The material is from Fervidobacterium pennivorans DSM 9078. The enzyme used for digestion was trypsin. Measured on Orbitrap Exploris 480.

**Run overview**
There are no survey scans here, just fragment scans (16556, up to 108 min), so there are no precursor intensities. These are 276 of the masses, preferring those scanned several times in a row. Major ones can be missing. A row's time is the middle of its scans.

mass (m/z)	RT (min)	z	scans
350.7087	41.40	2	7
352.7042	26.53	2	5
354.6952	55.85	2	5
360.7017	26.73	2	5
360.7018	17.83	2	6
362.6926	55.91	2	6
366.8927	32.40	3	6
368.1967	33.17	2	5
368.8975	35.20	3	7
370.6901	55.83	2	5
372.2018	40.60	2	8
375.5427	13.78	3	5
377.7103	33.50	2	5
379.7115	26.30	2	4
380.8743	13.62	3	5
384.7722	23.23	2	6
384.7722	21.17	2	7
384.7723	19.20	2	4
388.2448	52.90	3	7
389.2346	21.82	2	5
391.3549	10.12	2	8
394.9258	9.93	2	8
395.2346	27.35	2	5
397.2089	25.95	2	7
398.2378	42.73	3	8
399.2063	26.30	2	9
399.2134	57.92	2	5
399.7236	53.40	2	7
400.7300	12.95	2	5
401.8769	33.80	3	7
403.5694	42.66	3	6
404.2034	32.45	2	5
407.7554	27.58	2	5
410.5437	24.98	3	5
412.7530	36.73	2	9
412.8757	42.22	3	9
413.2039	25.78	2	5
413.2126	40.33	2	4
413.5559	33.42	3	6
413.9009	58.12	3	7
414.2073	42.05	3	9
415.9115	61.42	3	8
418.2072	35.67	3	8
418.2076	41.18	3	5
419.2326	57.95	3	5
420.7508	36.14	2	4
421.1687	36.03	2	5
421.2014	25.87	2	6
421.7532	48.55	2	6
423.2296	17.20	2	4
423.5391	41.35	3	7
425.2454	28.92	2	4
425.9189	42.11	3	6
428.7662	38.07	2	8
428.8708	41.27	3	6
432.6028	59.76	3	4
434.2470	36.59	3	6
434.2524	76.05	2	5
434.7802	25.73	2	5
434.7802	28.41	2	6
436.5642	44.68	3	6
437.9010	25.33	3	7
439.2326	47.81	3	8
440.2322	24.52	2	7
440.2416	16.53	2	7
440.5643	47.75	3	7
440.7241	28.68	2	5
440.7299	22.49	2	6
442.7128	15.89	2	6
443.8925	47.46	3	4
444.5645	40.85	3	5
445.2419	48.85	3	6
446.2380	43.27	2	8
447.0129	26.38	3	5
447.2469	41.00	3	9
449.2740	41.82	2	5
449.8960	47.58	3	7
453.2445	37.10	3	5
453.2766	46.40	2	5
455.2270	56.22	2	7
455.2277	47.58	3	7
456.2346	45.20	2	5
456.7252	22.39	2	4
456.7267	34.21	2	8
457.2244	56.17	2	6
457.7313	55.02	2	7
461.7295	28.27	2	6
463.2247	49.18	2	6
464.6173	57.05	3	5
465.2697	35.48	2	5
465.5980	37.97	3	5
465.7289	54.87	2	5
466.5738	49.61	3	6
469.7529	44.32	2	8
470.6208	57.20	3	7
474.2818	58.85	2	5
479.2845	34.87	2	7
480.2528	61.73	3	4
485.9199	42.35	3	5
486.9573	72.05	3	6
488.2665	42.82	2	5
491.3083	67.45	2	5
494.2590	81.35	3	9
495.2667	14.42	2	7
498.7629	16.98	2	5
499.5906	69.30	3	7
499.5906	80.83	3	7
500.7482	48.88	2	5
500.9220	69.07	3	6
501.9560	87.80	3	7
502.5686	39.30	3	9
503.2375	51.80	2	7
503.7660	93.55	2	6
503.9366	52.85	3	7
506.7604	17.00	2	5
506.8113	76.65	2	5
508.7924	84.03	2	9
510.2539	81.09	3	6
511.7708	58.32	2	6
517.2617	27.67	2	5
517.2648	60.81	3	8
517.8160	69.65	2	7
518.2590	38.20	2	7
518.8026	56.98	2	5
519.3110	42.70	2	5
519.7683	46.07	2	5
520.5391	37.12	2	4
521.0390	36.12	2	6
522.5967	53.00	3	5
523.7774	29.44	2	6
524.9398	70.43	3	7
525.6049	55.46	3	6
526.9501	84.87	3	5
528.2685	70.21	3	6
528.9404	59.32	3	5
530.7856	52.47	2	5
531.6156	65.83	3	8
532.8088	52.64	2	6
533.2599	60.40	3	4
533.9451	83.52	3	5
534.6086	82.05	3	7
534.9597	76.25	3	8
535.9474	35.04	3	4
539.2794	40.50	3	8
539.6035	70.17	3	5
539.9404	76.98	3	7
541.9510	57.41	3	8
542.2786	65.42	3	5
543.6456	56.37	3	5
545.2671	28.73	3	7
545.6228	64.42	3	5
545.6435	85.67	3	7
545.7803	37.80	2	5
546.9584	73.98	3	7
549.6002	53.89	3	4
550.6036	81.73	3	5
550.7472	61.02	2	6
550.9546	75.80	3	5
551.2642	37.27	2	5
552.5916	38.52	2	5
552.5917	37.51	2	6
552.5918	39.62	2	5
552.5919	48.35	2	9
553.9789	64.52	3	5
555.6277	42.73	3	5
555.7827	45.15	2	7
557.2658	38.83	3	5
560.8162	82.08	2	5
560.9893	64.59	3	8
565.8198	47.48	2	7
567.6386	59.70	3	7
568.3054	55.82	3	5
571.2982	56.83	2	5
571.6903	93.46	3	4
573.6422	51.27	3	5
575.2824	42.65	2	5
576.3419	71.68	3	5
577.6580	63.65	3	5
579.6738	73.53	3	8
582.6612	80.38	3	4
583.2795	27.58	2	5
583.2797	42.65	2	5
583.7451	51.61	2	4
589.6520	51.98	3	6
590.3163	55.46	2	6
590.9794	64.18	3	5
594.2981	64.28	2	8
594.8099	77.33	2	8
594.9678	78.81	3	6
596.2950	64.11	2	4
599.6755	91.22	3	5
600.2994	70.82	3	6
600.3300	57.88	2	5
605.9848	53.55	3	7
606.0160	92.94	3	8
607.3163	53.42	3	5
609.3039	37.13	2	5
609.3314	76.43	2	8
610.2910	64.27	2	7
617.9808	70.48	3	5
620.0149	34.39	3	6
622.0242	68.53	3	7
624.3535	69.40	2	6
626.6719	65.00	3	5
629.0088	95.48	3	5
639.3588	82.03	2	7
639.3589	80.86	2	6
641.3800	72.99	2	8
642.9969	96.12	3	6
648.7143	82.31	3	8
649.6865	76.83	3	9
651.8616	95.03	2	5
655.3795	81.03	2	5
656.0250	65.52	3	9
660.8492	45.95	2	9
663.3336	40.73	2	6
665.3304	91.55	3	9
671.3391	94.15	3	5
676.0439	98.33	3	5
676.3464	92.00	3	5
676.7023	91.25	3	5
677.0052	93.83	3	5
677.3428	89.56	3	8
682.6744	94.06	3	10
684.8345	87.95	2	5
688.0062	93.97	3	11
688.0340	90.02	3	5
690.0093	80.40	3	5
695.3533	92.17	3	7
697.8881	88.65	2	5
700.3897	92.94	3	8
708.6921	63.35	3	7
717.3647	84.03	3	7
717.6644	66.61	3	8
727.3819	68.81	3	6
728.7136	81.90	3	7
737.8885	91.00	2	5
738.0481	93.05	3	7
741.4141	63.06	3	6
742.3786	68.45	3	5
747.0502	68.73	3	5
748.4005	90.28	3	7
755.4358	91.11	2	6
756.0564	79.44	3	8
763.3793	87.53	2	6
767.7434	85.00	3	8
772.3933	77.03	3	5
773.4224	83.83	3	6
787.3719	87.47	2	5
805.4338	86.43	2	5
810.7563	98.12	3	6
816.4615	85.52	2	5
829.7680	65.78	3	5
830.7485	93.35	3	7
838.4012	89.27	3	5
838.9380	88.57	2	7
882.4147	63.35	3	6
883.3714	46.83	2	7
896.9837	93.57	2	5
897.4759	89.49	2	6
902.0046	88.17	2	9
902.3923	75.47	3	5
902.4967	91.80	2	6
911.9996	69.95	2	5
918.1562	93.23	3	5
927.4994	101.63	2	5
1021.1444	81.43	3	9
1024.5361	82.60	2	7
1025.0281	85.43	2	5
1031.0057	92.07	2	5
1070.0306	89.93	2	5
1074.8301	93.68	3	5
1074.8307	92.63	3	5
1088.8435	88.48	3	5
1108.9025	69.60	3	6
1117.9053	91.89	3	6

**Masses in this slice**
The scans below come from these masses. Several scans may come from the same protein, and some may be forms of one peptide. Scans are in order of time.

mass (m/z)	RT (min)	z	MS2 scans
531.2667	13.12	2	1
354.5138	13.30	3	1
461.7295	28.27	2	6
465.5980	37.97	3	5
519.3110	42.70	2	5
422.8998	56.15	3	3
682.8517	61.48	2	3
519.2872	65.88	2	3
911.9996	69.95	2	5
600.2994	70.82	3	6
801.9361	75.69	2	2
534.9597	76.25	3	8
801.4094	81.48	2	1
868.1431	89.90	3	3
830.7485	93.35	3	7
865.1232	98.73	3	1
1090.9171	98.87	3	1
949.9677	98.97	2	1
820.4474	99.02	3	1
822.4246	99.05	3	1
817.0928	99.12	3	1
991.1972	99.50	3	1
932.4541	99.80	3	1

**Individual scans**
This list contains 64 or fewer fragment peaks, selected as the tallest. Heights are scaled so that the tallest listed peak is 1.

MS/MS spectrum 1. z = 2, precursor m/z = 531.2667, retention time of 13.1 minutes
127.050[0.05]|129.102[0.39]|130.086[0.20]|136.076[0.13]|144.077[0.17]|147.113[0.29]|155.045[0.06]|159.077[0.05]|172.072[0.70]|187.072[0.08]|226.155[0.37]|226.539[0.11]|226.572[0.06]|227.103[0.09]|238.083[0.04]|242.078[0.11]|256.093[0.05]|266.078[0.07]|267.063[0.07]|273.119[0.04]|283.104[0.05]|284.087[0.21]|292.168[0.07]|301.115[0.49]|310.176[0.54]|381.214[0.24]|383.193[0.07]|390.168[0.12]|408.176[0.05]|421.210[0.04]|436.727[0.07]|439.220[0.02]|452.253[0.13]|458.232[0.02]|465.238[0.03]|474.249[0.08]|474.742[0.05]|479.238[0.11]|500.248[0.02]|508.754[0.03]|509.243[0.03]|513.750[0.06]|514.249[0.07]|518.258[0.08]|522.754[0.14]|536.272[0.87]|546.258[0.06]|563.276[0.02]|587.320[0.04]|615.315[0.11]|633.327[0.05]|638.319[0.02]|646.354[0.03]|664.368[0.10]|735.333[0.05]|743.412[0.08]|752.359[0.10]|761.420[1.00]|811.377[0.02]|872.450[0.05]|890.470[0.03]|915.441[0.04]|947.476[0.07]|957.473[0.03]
Leading candidate: NGEPKPEYK
Confidence: very high, 99%
Fragment matches: 147.113 [y1 +K] | 310.176 [y2 +Y] | 439.220 [y3 +E] | 536.272 [y4 +P] | 664.368 [y5 +K] | 761.420 [y6 +P] | 381.214 [y6(2+)] | 890.470 [y7 +E] | 947.476 [y8 +G] | 474.249 [y8(2+)] | 172.072 [b2 +NG] | 301.115 [b3 +E] | 752.359 [b7] | 129.102 [y1-H2O] | 130.086 [y1-NH3] | 292.168 [y2-H2O] | 421.210 [y3-H2O] | 518.258 [y4-H2O] | 646.354 [y5-H2O] | 743.412 [y6-H2O] | 872.450 [y7-H2O] | 436.727 [y7-H2O(2+)] | 465.238 [y8-H2O(2+)] | 155.045 [b2-NH3] | 283.104 [b3-H2O] | 284.087 [b3-NH3] | 735.333 [b7-NH3] | 144.077 [a2] | 273.119 [a3] | 522.754 [parent-NH3(2+)] | 159.077 [int. GE-CO] | 187.072 [int. GE] | 226.155 [int. PK] | 227.103 [int. EP] | 390.168 [int. PEY] | 452.253 [int. EPKP] | 615.315 [int. PKPEY] | 136.076 [immonium Y]

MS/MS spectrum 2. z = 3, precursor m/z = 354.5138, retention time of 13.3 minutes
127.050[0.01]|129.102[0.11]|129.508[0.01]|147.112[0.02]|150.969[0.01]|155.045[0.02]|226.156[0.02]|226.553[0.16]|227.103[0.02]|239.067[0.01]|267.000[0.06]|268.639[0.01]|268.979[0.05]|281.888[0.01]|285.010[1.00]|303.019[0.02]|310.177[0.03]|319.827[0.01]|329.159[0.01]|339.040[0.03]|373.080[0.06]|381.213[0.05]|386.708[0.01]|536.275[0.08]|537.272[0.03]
The same neutral mass as scan 1, at another charge and at about the same time. Shared peaks include that scan's y1, y2, y4 and y6(2+).
Leading candidate: NGEPKPEYK
Confidence: high, 90%
Fragment matches: 147.112 [y1 +K] | 310.177 [y2 +Y] | 536.275 [y4 +PE] | 268.639 [y4(2+)] | 381.213 [y6(2+) +PK] | 129.102 [y1-H2O] | 155.045 [b2-NH3]

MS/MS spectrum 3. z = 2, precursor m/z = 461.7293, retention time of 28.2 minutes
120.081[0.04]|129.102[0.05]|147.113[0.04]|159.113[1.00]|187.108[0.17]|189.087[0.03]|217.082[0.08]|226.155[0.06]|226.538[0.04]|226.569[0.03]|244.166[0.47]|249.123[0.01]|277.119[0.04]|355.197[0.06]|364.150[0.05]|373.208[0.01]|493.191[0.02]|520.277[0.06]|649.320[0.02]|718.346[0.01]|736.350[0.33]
Leading candidate: SVSEFEPK
Confidence: very high, 99%
Fragment matches: 147.113 [y1 +K] | 244.166 [y2 +P] | 373.208 [y3 +E] | 520.277 [y4 +F] | 649.320 [y5 +E] | 736.350 [y6 +S] | 187.108 [b2 +SV] | 129.102 [y1-H2O] | 226.155 [y2-H2O] | 355.197 [y3-H2O] | 718.346 [y6-H2O] | 159.113 [a2] | 189.087 [int. SE-CO] | 217.082 [int. SE] | 249.123 [int. EF-CO] | 277.119 [int. EF] | 364.150 [int. SEF] | 493.191 [int. SEFE] | 120.081 [immonium F]

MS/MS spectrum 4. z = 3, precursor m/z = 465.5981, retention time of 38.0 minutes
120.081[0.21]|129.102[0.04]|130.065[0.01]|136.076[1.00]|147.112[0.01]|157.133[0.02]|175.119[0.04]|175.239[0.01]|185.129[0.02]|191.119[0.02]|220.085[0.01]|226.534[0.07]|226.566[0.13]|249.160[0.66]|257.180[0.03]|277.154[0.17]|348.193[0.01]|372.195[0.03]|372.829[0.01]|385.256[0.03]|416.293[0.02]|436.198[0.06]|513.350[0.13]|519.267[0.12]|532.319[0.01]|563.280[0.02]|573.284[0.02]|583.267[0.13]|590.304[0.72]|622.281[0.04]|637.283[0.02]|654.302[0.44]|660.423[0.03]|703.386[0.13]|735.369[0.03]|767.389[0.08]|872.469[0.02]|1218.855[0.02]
Leading candidate: DGGKTYIFPIRK
Confidence: high, 90%
Fragment matches: 147.112 [y1 +K] | 416.293 [y3 +IR] | 513.350 [y4 +P] | 257.180 [y4(2+)] | 660.423 [y5 +F] | 622.281 [b6] | 735.369 [b7 +I] | 129.102 [y1-H2O] | 120.081 [immonium F] | 136.076 [immonium Y]
Probably co-isolated: YLAFNM(+15.99)R, 2+, precursor 465.73. Ions: 175.119 [y1] | 277.154 [b2] | 348.193 [b3] | 436.198 [y3] | 583.267 [y4] | 654.302 [y5] | 767.389 [y6]

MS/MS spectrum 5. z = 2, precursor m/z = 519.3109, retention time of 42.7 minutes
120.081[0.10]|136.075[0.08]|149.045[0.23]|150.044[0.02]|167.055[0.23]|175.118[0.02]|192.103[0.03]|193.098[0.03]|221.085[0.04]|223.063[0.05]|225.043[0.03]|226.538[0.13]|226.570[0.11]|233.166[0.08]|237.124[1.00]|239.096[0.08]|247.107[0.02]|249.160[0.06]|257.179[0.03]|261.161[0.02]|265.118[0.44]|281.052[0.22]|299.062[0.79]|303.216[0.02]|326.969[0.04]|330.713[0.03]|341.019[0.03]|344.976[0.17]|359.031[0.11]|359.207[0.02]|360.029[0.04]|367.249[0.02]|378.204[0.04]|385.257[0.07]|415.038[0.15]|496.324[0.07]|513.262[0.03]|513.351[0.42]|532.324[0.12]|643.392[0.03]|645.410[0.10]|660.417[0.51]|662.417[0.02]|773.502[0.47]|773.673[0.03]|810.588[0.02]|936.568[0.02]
Relative to scan 4, the neutral mass is about 357.17 Da lighter. Recurring here: that scan's y4, y4(2+) and y5. Shifted by that mass: that scan's b6 to 265.118 (b2 here), b7 to 378.204 (b3 here).
Leading candidate: TYIFPIRK
Confidence: very high, 99%
Fragment matches: 303.216 [y2 +RK] | 513.351 [y4 +PI] | 257.179 [y4(2+)] | 660.417 [y5 +F] | 330.713 [y5(2+)] | 773.502 [y6 +I] | 936.568 [y7 +Y] | 265.118 [b2 +TY] | 378.204 [b3 +I] | 496.324 [y4-NH3] | 643.392 [y5-NH3] | 247.107 [b2-H2O] | 237.124 [a2] | 233.166 [int. IF-CO] | 261.161 [int. IF] | 120.081 [immonium F] | 136.075 [immonium Y]

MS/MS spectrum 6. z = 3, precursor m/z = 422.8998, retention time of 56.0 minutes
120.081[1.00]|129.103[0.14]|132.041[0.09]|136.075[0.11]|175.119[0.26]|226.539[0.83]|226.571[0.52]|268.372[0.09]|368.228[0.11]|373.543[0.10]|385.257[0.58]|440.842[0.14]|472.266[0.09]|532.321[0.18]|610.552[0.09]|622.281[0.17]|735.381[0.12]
Relative to scan 4, the neutral mass is about 128.09 Da lighter. Recurring here: that scan's b6 and b7. Moved by the same mass: that scan's y4 to 385.257 (y3 here), y5 to 532.321 (y4 here).
Leading candidate: DGGKTYIFPIR
Confidence: high, 90%
Fragment matches: 175.119 [y1 +R] | 385.257 [y3 +PI] | 532.321 [y4 +F] | 622.281 [b6] | 735.381 [b7 +I] | 368.228 [y3-NH3] | 120.081 [immonium F] | 136.075 [immonium Y]

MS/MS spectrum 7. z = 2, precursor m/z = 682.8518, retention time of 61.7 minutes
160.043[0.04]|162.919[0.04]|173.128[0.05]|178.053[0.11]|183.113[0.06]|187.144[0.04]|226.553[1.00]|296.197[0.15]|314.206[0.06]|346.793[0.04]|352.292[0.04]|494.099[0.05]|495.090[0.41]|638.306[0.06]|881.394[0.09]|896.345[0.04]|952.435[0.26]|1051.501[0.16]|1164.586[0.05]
Leading candidate: VTLVANENYWR
Confidence: very high, 99%
Fragment matches: 638.306 [y4] | 881.394 [y6 +NE] | 952.435 [y7 +A] | 1051.501 [y8 +V] | 1164.586 [y9 +L] | 314.206 [b3 +VTL] | 183.113 [b2-H2O] | 296.197 [b3-H2O] | 173.128 [a2]

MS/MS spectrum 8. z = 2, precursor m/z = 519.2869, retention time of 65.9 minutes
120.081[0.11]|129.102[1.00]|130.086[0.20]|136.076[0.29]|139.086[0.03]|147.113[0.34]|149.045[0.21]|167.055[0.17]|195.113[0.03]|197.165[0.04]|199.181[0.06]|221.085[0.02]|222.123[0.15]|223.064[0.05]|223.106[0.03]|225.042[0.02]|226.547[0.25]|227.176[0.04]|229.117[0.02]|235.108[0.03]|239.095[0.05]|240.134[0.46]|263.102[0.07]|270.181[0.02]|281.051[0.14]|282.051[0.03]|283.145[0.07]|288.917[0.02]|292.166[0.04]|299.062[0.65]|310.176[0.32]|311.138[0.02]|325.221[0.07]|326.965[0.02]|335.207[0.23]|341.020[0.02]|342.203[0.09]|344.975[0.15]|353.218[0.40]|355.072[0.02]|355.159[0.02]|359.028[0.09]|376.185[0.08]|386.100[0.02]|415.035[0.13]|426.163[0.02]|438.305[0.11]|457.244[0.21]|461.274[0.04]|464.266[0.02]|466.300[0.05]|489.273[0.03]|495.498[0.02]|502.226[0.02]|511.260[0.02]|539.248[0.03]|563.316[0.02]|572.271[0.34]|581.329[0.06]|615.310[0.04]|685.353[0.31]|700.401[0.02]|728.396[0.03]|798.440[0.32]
Leading candidate: (-17.03)-QKLIDFYK
Confidence: very high, 99%
Fragment matches: 147.113 [y1 +K] | 310.176 [y2 +Y] | 457.244 [y3 +F] | 572.271 [y4 +D] | 685.353 [y5 +I] | 798.440 [y6 +L] | 240.134 [b2 +(-17.03)-QK] | 353.218 [b3 +L] | 466.300 [b4 +I] | 581.329 [b5 +D] | 728.396 [b6 +F] | 129.102 [y1-H2O] | 130.086 [y1-NH3] | 292.166 [y2-H2O] | 222.123 [b2-H2O] | 223.106 [b2-NH3] | 335.207 [b3-H2O] | 563.316 [b5-H2O] | 325.221 [a3] | 438.305 [a4] | 700.401 [a6] | 199.181 [int. LI-CO] | 227.176 [int. LI] | 229.117 [int. ID] | 235.108 [int. DF-CO] | 263.102 [int. DF] | 283.145 [int. FY-CO] | 311.138 [int. FY] | 342.203 [int. LID] | 376.185 [int. IDF] | 426.163 [int. DFY] | 489.273 [int. LIDF] | 539.248 [int. IDFY] | 120.081 [immonium F] | 136.076 [immonium Y]

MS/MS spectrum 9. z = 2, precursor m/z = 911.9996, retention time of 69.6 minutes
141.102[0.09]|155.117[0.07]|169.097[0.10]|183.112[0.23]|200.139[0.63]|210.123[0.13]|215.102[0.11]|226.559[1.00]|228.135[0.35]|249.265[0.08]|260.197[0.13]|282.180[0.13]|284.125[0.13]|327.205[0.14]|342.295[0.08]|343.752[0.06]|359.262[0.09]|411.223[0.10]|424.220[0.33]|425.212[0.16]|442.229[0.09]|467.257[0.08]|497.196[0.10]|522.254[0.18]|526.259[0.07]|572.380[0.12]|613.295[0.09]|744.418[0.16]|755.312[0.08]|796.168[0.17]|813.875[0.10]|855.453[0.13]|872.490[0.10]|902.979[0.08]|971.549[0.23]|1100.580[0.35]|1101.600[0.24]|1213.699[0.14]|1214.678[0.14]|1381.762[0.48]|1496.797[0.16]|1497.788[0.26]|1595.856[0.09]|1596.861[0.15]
Leading candidate: QVVDPAIEVQGDNVVIK
Confidence: very high, 99%
Fragment matches: 260.197 [y2 +IK] | 359.262 [y3 +V] | 572.380 [y5 +NV] | 744.418 [y7 +GD] | 872.490 [y8 +Q] | 971.549 [y9 +V] | 1100.580 [y10 +E] | 1213.699 [y11 +I] | 1381.762 [y13 +PA] | 1496.797 [y14 +D] | 1595.856 [y15 +V] | 228.135 [b2 +QV] | 327.205 [b3 +V] | 442.229 [b4 +D] | 855.453 [y8-NH3] | 210.123 [b2-H2O] | 424.220 [b4-H2O] | 522.254 [b5-NH3] | 200.139 [a2] | 902.979 [parent-H2O(2+)] | 141.102 [int. PA-CO] | 169.097 [int. PA] | 215.102 [int. VD] | 282.180 [int. PAI] | 284.125 [int. DPA] | 411.223 [int. VVDP] | 1497.788 [y14 M+1] | 1596.861 [y15 M+1]

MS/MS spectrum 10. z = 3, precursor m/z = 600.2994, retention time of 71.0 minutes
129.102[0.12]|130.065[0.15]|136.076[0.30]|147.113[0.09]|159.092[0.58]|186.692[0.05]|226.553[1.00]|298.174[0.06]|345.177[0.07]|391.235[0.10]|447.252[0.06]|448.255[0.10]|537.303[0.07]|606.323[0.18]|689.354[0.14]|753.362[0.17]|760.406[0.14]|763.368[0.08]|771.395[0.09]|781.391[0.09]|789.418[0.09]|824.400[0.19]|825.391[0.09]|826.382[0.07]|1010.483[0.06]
Leading candidate: EKSPLYAWAM(+15.99)GTGPFK
Confidence: very high, 99%
Fragment matches: 147.113 [y1 +K] | 391.235 [y3 +PF] | 448.255 [y4 +G] | 606.323 [y6 +GT] | 753.362 [y7 +M(+15.99)] | 824.400 [y8 +A] | 1010.483 [y9 +W] | 345.177 [b3 +EKS] | 789.418 [b7] | 129.102 [y1-H2O] | 760.406 [y8-CH4SO] | 537.303 [b5-H2O] | 136.076 [immonium Y] | 159.092 [immonium W]

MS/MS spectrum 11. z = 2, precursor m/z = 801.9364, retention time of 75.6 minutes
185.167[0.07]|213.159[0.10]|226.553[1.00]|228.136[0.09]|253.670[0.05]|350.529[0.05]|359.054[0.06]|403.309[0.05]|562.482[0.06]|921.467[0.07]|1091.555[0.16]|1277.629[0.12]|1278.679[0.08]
Leading candidate: VIIWGIDEWSTRK
Confidence: high, 90%
Fragment matches: 1091.555 [y9] | 1277.629 [y10 +W] | 213.159 [b2 +VI] | 185.167 [a2]

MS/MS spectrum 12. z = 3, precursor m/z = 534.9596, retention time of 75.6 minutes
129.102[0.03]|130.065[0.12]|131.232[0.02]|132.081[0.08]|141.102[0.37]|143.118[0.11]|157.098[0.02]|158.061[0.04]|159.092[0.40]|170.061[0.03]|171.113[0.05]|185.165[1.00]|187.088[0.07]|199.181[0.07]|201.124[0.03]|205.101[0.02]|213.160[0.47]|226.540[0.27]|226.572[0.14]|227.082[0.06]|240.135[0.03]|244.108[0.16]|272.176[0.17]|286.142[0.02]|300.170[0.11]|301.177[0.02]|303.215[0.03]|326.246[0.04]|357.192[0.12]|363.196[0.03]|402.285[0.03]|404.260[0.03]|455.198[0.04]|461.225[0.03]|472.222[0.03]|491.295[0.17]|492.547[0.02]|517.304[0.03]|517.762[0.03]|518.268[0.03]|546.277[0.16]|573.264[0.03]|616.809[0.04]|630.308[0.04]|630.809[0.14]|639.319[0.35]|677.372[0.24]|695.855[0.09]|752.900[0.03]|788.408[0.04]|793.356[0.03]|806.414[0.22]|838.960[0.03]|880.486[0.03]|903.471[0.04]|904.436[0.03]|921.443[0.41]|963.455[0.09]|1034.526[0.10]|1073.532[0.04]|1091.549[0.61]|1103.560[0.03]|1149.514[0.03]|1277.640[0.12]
Same neutral mass as scan 11, at another charge and at about the same time. The peaks in common include scan 11's b2, y9 and y10.
Leading candidate: VIIWGIDEWSTRK
Confidence: very high, 99%
Fragment matches: 303.215 [y2 +RK] | 404.260 [y3 +T] | 491.295 [y4 +S] | 677.372 [y5 +W] | 806.414 [y6 +E] | 921.443 [y7 +D] | 461.225 [y7(2+)] | 1034.526 [y8 +I] | 517.762 [y8(2+)] | 1091.549 [y9 +G] | 546.277 [y9(2+)] | 1277.640 [y10 +W] | 639.319 [y10(2+)] | 695.855 [y11(2+) +I] | 213.160 [b2 +VI] | 326.246 [b3 +I] | 129.102 [y1-H2O] | 788.408 [y6-H2O] | 1073.532 [y9-H2O] | 630.308 [y10-H2O(2+)] | 630.809 [y10-NH3(2+)] | 185.165 [a2] | 143.118 [int. GI-CO] | 171.113 [int. GI] | 244.108 [int. WG] | 272.176 [int. IW-CO] | 286.142 [int. GID] | 300.170 [int. IW] | 357.192 [int. IWG] | 472.222 [int. WGID] | 159.092 [immonium W] | 518.268 [y8(2+) M+1]

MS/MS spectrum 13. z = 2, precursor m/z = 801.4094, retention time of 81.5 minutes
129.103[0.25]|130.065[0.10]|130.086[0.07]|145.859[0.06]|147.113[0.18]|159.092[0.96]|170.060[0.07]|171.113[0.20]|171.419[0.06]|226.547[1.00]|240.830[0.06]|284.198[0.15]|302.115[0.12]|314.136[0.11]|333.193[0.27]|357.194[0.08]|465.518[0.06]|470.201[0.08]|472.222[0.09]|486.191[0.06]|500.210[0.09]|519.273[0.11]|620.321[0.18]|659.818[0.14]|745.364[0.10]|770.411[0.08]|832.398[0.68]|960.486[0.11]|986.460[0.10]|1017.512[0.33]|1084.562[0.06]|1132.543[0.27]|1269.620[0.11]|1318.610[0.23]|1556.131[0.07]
Leading candidate: IGLWDGKPDTWWK
Confidence: low, 50%
Runners-up: LGLWDGKPDTWWK, low, 50%
Fragment matches (top candidate): 147.113 [y1 +K] | 333.193 [y2 +W] | 519.273 [y3 +W] | 620.321 [y4 +T] | 832.398 [y6 +PD] | 960.486 [y7 +K] | 1017.512 [y8 +G] | 1132.543 [y9 +D] | 1318.610 [y10 +W] | 659.818 [y10(2+)] | 171.113 [b2 +IG] | 284.198 [b3 +L] | 770.411 [b7] | 1269.620 [b11] | 129.103 [y1-H2O] | 130.086 [y1-NH3] | 302.115 [int. WD] | 314.136 [int. PDT] | 357.194 [int. GLW] | 472.222 [int. GLWD] | 159.092 [immonium W]

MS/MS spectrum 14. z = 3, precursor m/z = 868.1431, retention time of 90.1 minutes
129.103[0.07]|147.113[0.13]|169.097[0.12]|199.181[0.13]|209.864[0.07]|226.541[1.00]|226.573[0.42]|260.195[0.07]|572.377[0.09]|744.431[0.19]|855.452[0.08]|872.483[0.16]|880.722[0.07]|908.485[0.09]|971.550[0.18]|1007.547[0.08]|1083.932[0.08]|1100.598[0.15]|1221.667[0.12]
Relative to scan 9, the neutral mass is about 779.42 Da heavier. Recurring here: that scan's y2, y5, y7, y8, y9 and y10. Shifted by that mass: scan 9's b2 to 1007.547 (b8 here), b4 to 1221.667 (b10 here).
Leading candidate: LIDFYKQVVDPAIEVQGDNVVIK
Confidence: high, 90%
Fragment matches: 147.113 [y1 +K] | 260.195 [y2 +I] | 572.377 [y5 +NVV] | 744.431 [y7 +GD] | 872.483 [y8 +Q] | 971.550 [y9 +V] | 1100.598 [y10 +E] | 908.485 [b7] | 1007.547 [b8 +V] | 1221.667 [b10 +VD] | 129.103 [y1-H2O] | 855.452 [y8-NH3] | 199.181 [a2] | 169.097 [int. PA]

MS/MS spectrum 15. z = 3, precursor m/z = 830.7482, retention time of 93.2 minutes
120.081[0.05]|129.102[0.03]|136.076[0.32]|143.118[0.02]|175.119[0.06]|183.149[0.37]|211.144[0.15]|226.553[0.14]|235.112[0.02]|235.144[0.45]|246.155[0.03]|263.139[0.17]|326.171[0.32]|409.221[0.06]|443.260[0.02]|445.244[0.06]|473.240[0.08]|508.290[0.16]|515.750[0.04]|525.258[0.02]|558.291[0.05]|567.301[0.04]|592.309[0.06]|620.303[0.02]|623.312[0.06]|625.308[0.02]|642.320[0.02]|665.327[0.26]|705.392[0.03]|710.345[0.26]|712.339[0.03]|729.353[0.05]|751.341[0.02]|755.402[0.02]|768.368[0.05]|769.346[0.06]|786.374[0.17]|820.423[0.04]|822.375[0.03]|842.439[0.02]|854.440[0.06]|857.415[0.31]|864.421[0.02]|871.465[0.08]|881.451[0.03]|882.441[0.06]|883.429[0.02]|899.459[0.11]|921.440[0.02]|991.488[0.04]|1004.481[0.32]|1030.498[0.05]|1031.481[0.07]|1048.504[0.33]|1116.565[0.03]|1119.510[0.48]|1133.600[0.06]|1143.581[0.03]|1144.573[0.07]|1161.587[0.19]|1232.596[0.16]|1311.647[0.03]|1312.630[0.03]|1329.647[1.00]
Leading candidate: YVGSGKLDGNGIPLDFFSDVYAR
Confidence: very high, 99%
Fragment matches: 175.119 [y1 +R] | 246.155 [y2 +A] | 409.221 [y3 +Y] | 508.290 [y4 +V] | 623.312 [y5 +D] | 710.345 [y6 +S] | 857.415 [y7 +F] | 1004.481 [y8 +F] | 1119.510 [y9 +D] | 1232.596 [y10 +L] | 1329.647 [y11 +P] | 665.327 [y11(2+)] | 263.139 [b2 +YV] | 592.309 [b6] | 705.392 [b7 +L] | 820.423 [b8 +D] | 991.488 [b10 +GN] | 1048.504 [b11 +G] | 1161.587 [b12 +I] | 1311.647 [y11-H2O] | 1312.630 [y11-NH3] | 1030.498 [b11-H2O] | 1031.481 [b11-NH3] | 515.750 [b11-H2O(2+)] | 1143.581 [b12-H2O] | 1144.573 [b12-NH3] | 882.441 [b17-NH3(2+)] | 235.144 [a2] | 1133.600 [a12] | 183.149 [int. IP-CO] | 211.144 [int. IP] | 326.171 [int. PLD] | 473.240 [int. PLDF] | 620.303 [int. PLDFF] | 120.081 [immonium F] | 136.076 [immonium Y]

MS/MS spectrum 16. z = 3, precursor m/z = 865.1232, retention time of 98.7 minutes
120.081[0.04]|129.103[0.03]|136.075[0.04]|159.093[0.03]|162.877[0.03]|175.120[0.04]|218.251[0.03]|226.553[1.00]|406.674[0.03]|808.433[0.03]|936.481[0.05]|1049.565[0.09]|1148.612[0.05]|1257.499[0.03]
Leading candidate: KAM(+15.99)LEKGDADSIAVVLEYLDQLR
Confidence: low, 60%
Fragment matches: 175.120 [y1 +R] | 936.481 [y7] | 1049.565 [y8 +L] | 1148.612 [y9 +V] | 808.433 [y14-H2O(2+)] | 136.075 [immonium Y]

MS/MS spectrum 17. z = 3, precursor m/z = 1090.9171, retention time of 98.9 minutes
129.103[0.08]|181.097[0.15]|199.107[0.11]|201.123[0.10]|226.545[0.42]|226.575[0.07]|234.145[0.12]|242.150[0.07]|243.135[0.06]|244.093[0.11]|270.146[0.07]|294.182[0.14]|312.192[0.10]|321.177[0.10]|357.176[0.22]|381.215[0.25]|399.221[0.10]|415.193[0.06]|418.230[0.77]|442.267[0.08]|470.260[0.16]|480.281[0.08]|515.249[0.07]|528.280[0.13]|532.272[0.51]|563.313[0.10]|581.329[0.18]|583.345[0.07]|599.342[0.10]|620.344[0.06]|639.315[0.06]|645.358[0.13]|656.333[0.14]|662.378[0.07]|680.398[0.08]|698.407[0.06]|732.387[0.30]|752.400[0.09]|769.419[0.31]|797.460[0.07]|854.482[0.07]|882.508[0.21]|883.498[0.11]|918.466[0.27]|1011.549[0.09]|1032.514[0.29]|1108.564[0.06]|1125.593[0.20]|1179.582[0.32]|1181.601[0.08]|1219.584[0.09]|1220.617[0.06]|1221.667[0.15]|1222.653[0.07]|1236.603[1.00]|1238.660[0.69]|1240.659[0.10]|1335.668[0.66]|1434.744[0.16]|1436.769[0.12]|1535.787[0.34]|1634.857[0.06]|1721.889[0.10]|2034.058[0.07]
Leading candidate: GNKDIQIIENIPTLSVTVVGFNWSINPSSK
Confidence: very high, 99%
Fragment matches: 234.145 [y2 +SK] | 321.177 [y3 +S] | 418.230 [y4 +P] | 532.272 [y5 +N] | 645.358 [y6 +I] | 732.387 [y7 +S] | 918.466 [y8 +W] | 1032.514 [y9 +N] | 1179.582 [y10 +F] | 1236.603 [y11 +G] | 1335.668 [y12 +V] | 1434.744 [y13 +V] | 1535.787 [y14 +T] | 1634.857 [y15 +V] | 1721.889 [y16 +S] | 415.193 [b4] | 528.280 [b5 +I] | 656.333 [b6 +Q] | 769.419 [b7 +I] | 882.508 [b8 +I] | 1011.549 [b9 +E] | 1125.593 [b10 +N] | 1238.660 [b11 +I] | 1436.769 [b13 +PT] | 129.103 [y1-H2O] | 515.249 [y5-NH3] | 1219.584 [y11-NH3] | 639.315 [b6-NH3] | 752.400 [b7-NH3] | 1108.564 [b10-NH3] | 181.097 [int. PT-H2O] | 199.107 [int. PT] | 201.123 [int. LS] | 242.150 [int. IQ] | 243.135 [int. IE] | 244.093 [int. EN] | 294.182 [int. IPT-H2O] | 312.192 [int. IPT] | 357.176 [int. DIQ] | 399.221 [int. PTLS] | 470.260 [int. DIQI] | 599.342 [int. PTLSVT]

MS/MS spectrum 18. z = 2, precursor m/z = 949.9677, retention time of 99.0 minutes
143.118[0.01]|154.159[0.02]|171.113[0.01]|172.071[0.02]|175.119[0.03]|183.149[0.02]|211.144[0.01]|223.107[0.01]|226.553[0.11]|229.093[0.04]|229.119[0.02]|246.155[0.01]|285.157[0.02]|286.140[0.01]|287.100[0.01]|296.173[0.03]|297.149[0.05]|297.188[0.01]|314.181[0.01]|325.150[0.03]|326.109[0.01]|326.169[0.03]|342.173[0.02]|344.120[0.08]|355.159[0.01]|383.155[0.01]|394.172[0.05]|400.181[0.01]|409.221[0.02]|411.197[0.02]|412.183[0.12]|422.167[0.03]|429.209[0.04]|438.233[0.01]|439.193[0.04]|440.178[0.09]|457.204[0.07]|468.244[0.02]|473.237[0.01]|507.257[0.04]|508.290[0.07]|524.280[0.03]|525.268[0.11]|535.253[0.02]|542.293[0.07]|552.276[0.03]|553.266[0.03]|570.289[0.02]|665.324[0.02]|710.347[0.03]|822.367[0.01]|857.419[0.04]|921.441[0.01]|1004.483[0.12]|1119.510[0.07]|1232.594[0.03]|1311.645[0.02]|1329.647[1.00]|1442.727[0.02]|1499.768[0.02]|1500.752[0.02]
Compared with scan 15, this peptide measures about 591.30 Da lighter. The peaks in common include that scan's y4, y6, y7, y8, y9, y10, y11 and y11(2+). Moved by the same mass: scan 15's b8 to 229.119 (b2 here), b10 to 400.181 (b4 here), b11 to 457.204 (b5 here), b12 to 570.289 (b6 here).
Leading candidate: LDGNGIPLDFFSDVYAR
Confidence: very high, 99%
Fragment matches: 175.119 [y1 +R] | 246.155 [y2 +A] | 409.221 [y3 +Y] | 508.290 [y4 +V] | 710.347 [y6 +SD] | 857.419 [y7 +F] | 1004.483 [y8 +F] | 1119.510 [y9 +D] | 1232.594 [y10 +L] | 1329.647 [y11 +P] | 665.324 [y11(2+)] | 1442.727 [y12 +I] | 1499.768 [y13 +G] | 229.119 [b2 +LD] | 286.140 [b3 +G] | 400.181 [b4 +N] | 457.204 [b5 +G] | 570.289 [b6 +I] | 1311.645 [y11-H2O] | 383.155 [b4-NH3] | 439.193 [b5-H2O] | 440.178 [b5-NH3] | 552.276 [b6-H2O] | 553.266 [b6-NH3] | 429.209 [a5] | 542.293 [a6] | 143.118 [int. GI-CO] | 171.113 [int. GI] | 172.071 [int. GN] | 183.149 [int. IP-CO] | 211.144 [int. IP] | 229.093 [int. GNG] | 285.157 [int. NGI] | 287.100 [int. DGN] | 326.169 [int. PLD] | 344.120 [int. DGNG] | 473.237 [int. PLDF]

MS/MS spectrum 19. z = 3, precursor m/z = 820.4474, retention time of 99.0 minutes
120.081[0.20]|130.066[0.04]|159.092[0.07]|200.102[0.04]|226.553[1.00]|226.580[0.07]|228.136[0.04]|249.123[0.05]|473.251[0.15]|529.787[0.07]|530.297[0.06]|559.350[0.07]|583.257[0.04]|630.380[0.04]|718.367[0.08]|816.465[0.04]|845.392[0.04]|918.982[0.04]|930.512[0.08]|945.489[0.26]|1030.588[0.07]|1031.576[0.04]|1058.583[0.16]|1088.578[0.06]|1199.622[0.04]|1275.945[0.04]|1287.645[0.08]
Leading candidate: RPYGPFLNIIAQSANWAAILDK picked at isotope +1
Confidence: high, 90%
Fragment matches: 559.350 [y5] | 630.380 [y6 +A] | 816.465 [y7 +W] | 930.512 [y8 +N] | 1088.578 [y10 +SA] | 1287.645 [y12 +AQ] | 718.367 [b6] | 945.489 [b8 +LN] | 473.251 [b8(2+)] | 1058.583 [b9 +I] | 529.787 [b9(2+)] | 1199.622 [y11-NH3] | 1030.588 [a9] | 200.102 [int. AQ] | 228.136 [int. LN] | 120.081 [immonium F] | 159.092 [immonium W]

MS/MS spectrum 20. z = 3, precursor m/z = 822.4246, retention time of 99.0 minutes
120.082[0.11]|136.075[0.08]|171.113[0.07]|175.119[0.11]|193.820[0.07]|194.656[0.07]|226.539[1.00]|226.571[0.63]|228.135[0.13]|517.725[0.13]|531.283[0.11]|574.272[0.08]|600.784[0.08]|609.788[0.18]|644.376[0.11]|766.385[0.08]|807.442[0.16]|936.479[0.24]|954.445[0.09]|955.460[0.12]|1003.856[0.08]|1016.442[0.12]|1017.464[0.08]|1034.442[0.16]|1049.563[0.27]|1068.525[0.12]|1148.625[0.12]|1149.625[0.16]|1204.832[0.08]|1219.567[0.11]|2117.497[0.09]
Leading candidate: AM(+15.99)LEKGDADSIAVVLEYLDQLR
Confidence: high, 90%
Fragment matches: 175.119 [y1 +R] | 531.283 [y4 +DQL] | 644.376 [y5 +L] | 807.442 [y6 +Y] | 936.479 [y7 +E] | 1049.563 [y8 +L] | 1148.625 [y9 +V] | 1034.442 [b10] | 517.725 [b10(2+)] | 574.272 [b11(2+) +I] | 609.788 [b12(2+) +A] | 1016.442 [b10-H2O] | 600.784 [b12-H2O(2+)] | 136.075 [immonium Y] | 1149.625 [y9 M+1]

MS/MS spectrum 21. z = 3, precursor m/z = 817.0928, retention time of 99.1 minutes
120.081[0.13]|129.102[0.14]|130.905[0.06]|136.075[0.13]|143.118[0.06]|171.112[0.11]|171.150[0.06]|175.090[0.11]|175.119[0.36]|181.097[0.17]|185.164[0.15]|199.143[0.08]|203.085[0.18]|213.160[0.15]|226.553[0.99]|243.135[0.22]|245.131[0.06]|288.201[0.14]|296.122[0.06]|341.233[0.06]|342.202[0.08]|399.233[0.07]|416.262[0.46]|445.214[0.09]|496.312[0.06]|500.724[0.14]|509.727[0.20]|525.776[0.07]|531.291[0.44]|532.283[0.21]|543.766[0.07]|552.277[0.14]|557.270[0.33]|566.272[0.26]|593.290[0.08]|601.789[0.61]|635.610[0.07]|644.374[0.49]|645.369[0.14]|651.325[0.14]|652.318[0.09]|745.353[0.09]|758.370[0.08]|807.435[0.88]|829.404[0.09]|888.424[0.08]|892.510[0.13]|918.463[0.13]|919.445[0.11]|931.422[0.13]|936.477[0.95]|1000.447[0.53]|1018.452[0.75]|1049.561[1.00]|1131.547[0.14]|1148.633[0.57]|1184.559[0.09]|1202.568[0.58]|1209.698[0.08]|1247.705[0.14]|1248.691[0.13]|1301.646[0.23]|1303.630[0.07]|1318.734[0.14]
Compared with scan 20, this peptide measures about 16.00 Da lighter. The peaks in common include that scan's y1, y4, y5, y6, y7, y8 and y9. Moved by the same mass, divided by the ion's charge: scan 20's b10 to 1018.452, b10(2+) to 509.727, b11(2+) to 566.272, b12(2+) to 601.789.
Leading candidate: AMLEKGDADSIAVVLEYLDQLR
Confidence: very high, 99%
Fragment matches: 175.119 [y1 +R] | 288.201 [y2 +L] | 416.262 [y3 +Q] | 531.291 [y4 +D] | 644.374 [y5 +L] | 807.435 [y6 +Y] | 936.477 [y7 +E] | 1049.561 [y8 +L] | 1148.633 [y9 +V] | 1247.705 [y10 +V] | 1318.734 [y11 +A] | 203.085 [b2 +AM] | 445.214 [b4 +LE] | 745.353 [b7 +KGD] | 931.422 [b9 +AD] | 1018.452 [b10 +S] | 509.727 [b10(2+)] | 1131.547 [b11 +I] | 566.272 [b11(2+)] | 1202.568 [b12 +A] | 601.789 [b12(2+)] | 1301.646 [b13 +V] | 651.325 [b13(2+)] | 399.233 [y3-NH3] | 918.463 [y7-H2O] | 919.445 [y7-NH3] | 1000.447 [b10-H2O] | 500.724 [b10-H2O(2+)] | 557.270 [b11-H2O(2+)] | 1184.559 [b12-H2O] | 175.090 [a2] | 143.118 [int. AV-CO] | 171.112 [int. AV] | 171.150 [int. VV-CO] | 185.164 [int. VL-CO] | 199.143 [int. VV] | 213.160 [int. VL] | 243.135 [int. LE] | 245.131 [int. ML] | 342.202 [int. VLE] | 136.075 [immonium Y]

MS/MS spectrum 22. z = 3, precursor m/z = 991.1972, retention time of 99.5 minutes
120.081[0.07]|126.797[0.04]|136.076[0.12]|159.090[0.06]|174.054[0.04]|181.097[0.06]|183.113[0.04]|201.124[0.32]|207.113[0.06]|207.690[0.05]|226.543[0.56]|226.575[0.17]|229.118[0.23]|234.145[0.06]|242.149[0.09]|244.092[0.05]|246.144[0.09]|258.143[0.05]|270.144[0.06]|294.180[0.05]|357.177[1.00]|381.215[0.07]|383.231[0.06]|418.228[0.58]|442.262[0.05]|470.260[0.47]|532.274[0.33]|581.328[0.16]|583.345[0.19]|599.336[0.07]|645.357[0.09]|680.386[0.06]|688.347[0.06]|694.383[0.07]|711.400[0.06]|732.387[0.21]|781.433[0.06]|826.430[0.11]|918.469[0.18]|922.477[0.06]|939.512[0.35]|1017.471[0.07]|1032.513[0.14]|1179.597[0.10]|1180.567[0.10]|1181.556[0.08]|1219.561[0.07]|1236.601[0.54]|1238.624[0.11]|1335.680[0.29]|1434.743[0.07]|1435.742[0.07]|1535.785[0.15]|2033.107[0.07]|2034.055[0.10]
Relative to scan 17, the neutral mass is about 299.16 Da lighter. Recurring here: scan 17's y6, y7, y8, y9, y11, y12, y13 and y14. Shifted by that mass: scan 17's b5 to 229.118 (b2 here), b6 to 357.177 (b3 here), b7 to 470.260 (b4 here), b8 to 583.345 (b5 here), b10 to 826.430 (b7 here).
Leading candidate: DIQIIENIPTLSVTVVGFNWSINPSSK
Confidence: very high, 99%
Fragment matches: 234.145 [y2 +SK] | 418.228 [y4 +PS] | 532.274 [y5 +N] | 645.357 [y6 +I] | 732.387 [y7 +S] | 918.469 [y8 +W] | 1032.513 [y9 +N] | 1236.601 [y11 +GF] | 1335.680 [y12 +V] | 1434.743 [y13 +V] | 1535.785 [y14 +T] | 229.118 [b2 +DI] | 357.177 [b3 +Q] | 470.260 [b4 +I] | 583.345 [b5 +I] | 826.430 [b7 +EN] | 939.512 [b8 +I] | 694.383 [b6-H2O] | 201.124 [a2] | 242.149 [int. IQ] | 244.092 [int. EN] | 599.336 [int. PTLSVT] | 120.081 [immonium F] | 159.090 [immonium W] | 1435.742 [y13 M+1]

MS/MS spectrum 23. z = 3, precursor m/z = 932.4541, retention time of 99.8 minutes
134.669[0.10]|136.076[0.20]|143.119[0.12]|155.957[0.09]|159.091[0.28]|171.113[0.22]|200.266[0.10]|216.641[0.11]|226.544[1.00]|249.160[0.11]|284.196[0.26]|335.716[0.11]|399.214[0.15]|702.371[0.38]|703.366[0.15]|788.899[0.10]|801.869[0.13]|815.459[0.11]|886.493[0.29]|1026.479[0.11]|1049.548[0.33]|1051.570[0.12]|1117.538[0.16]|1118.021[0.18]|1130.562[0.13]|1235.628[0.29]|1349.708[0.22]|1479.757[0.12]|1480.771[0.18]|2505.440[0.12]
Leading candidate: GLLYDPEGGPMWMLWYAIFGVHSR
Confidence: high, 90%
Fragment matches: 399.214 [y3 +HSR] | 702.371 [y6 +FGV] | 815.459 [y7 +I] | 886.493 [y8 +A] | 1049.548 [y9 +Y] | 1235.628 [y10 +W] | 1479.757 [y12 +ML] | 1117.538 [y19(2+)] | 171.113 [b2 +GL] | 284.196 [b3 +L] | 143.119 [a2] | 136.076 [immonium Y] | 159.091 [immonium W] | 1480.771 [y12 M+1]

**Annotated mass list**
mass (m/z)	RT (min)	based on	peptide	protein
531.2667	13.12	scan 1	NGEPKPEYK	ABC-type dipeptide transport system, periplasmic component (H9UBI5)
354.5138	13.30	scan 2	NGEPKPEYK	ABC-type dipeptide transport system, periplasmic component (H9UBI5)
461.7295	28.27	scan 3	SVSEFEPK	ABC-type dipeptide transport system, periplasmic component (H9UBI5)
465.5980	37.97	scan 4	DGGKTYIFPIRK	ABC-type dipeptide transport system, periplasmic component (H9UBI5)
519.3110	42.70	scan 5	TYIFPIRK	ABC-type dipeptide transport system, periplasmic component (H9UBI5)
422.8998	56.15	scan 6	DGGKTYIFPIR	ABC-type dipeptide transport system, periplasmic component (H9UBI5)
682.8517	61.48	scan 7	VTLVANENYWR	ABC-type dipeptide transport system, periplasmic component (H9UBI5)
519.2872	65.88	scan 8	(-17.03)-QKLIDFYK	ABC-type dipeptide transport system, periplasmic component (H9UBI5)
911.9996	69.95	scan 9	QVVDPAIEVQGDNVVIK	ABC-type dipeptide transport system, periplasmic component (H9UBI5)
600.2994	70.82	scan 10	EKSPLYAWAM(+15.99)GTGPFK	ABC-type dipeptide transport system, periplasmic component (H9UBI5)
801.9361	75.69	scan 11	VIIWGIDEWSTRK	ABC-type dipeptide transport system, periplasmic component (H9UBI5)
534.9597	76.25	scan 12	VIIWGIDEWSTRK	ABC-type dipeptide transport system, periplasmic component (H9UBI5)
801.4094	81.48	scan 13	IGLWDGKPDTWWK (I or L uncertain)	ABC-type dipeptide transport system, periplasmic component (H9UBI5)
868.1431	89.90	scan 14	LIDFYKQVVDPAIEVQGDNVVIK	ABC-type dipeptide transport system, periplasmic component (H9UBI5)
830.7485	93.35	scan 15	YVGSGKLDGNGIPLDFFSDVYAR	ABC-type dipeptide transport system, periplasmic component (H9UBI5)
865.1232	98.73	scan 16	KAM(+15.99)LEKGDADSIAVVLEYLDQLR (uncertain)	ABC-type dipeptide transport system, periplasmic component (H9UBI5), if the peptide is right
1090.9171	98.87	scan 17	GNKDIQIIENIPTLSVTVVGFNWSINPSSK	ABC-type dipeptide transport system, periplasmic component (H9UBI5)
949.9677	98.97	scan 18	LDGNGIPLDFFSDVYAR	ABC-type dipeptide transport system, periplasmic component (H9UBI5)
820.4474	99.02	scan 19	RPYGPFLNIIAQSANWAAILDK picked at isotope +1	ABC-type dipeptide transport system, periplasmic component (H9UBI5)
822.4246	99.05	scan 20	AM(+15.99)LEKGDADSIAVVLEYLDQLR	ABC-type dipeptide transport system, periplasmic component (H9UBI5)
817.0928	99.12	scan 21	AMLEKGDADSIAVVLEYLDQLR	ABC-type dipeptide transport system, periplasmic component (H9UBI5)
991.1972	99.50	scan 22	DIQIIENIPTLSVTVVGFNWSINPSSK	ABC-type dipeptide transport system, periplasmic component (H9UBI5)
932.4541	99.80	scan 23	GLLYDPEGGPMWMLWYAIFGVHSR	ABC-type dipeptide transport system, periplasmic component (H9UBI5)

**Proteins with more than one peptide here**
- Scans 1, 2, 3, 4, 5, 6, 7, 8, 9, 10, 11, 12, 13, 14, 15, 17, 18, 19, 20, 21, 22 and 23: 19 peptides of ABC-type dipeptide transport system, periplasmic component (Ferpe_0761, H9UBI5). These scans cover residues 64-71, 86-97, 119-142, 161-194, 197-218, 224-236, 243-258, 269-279 and 287-374 of its 615 residues. Scan 16 may belong here too.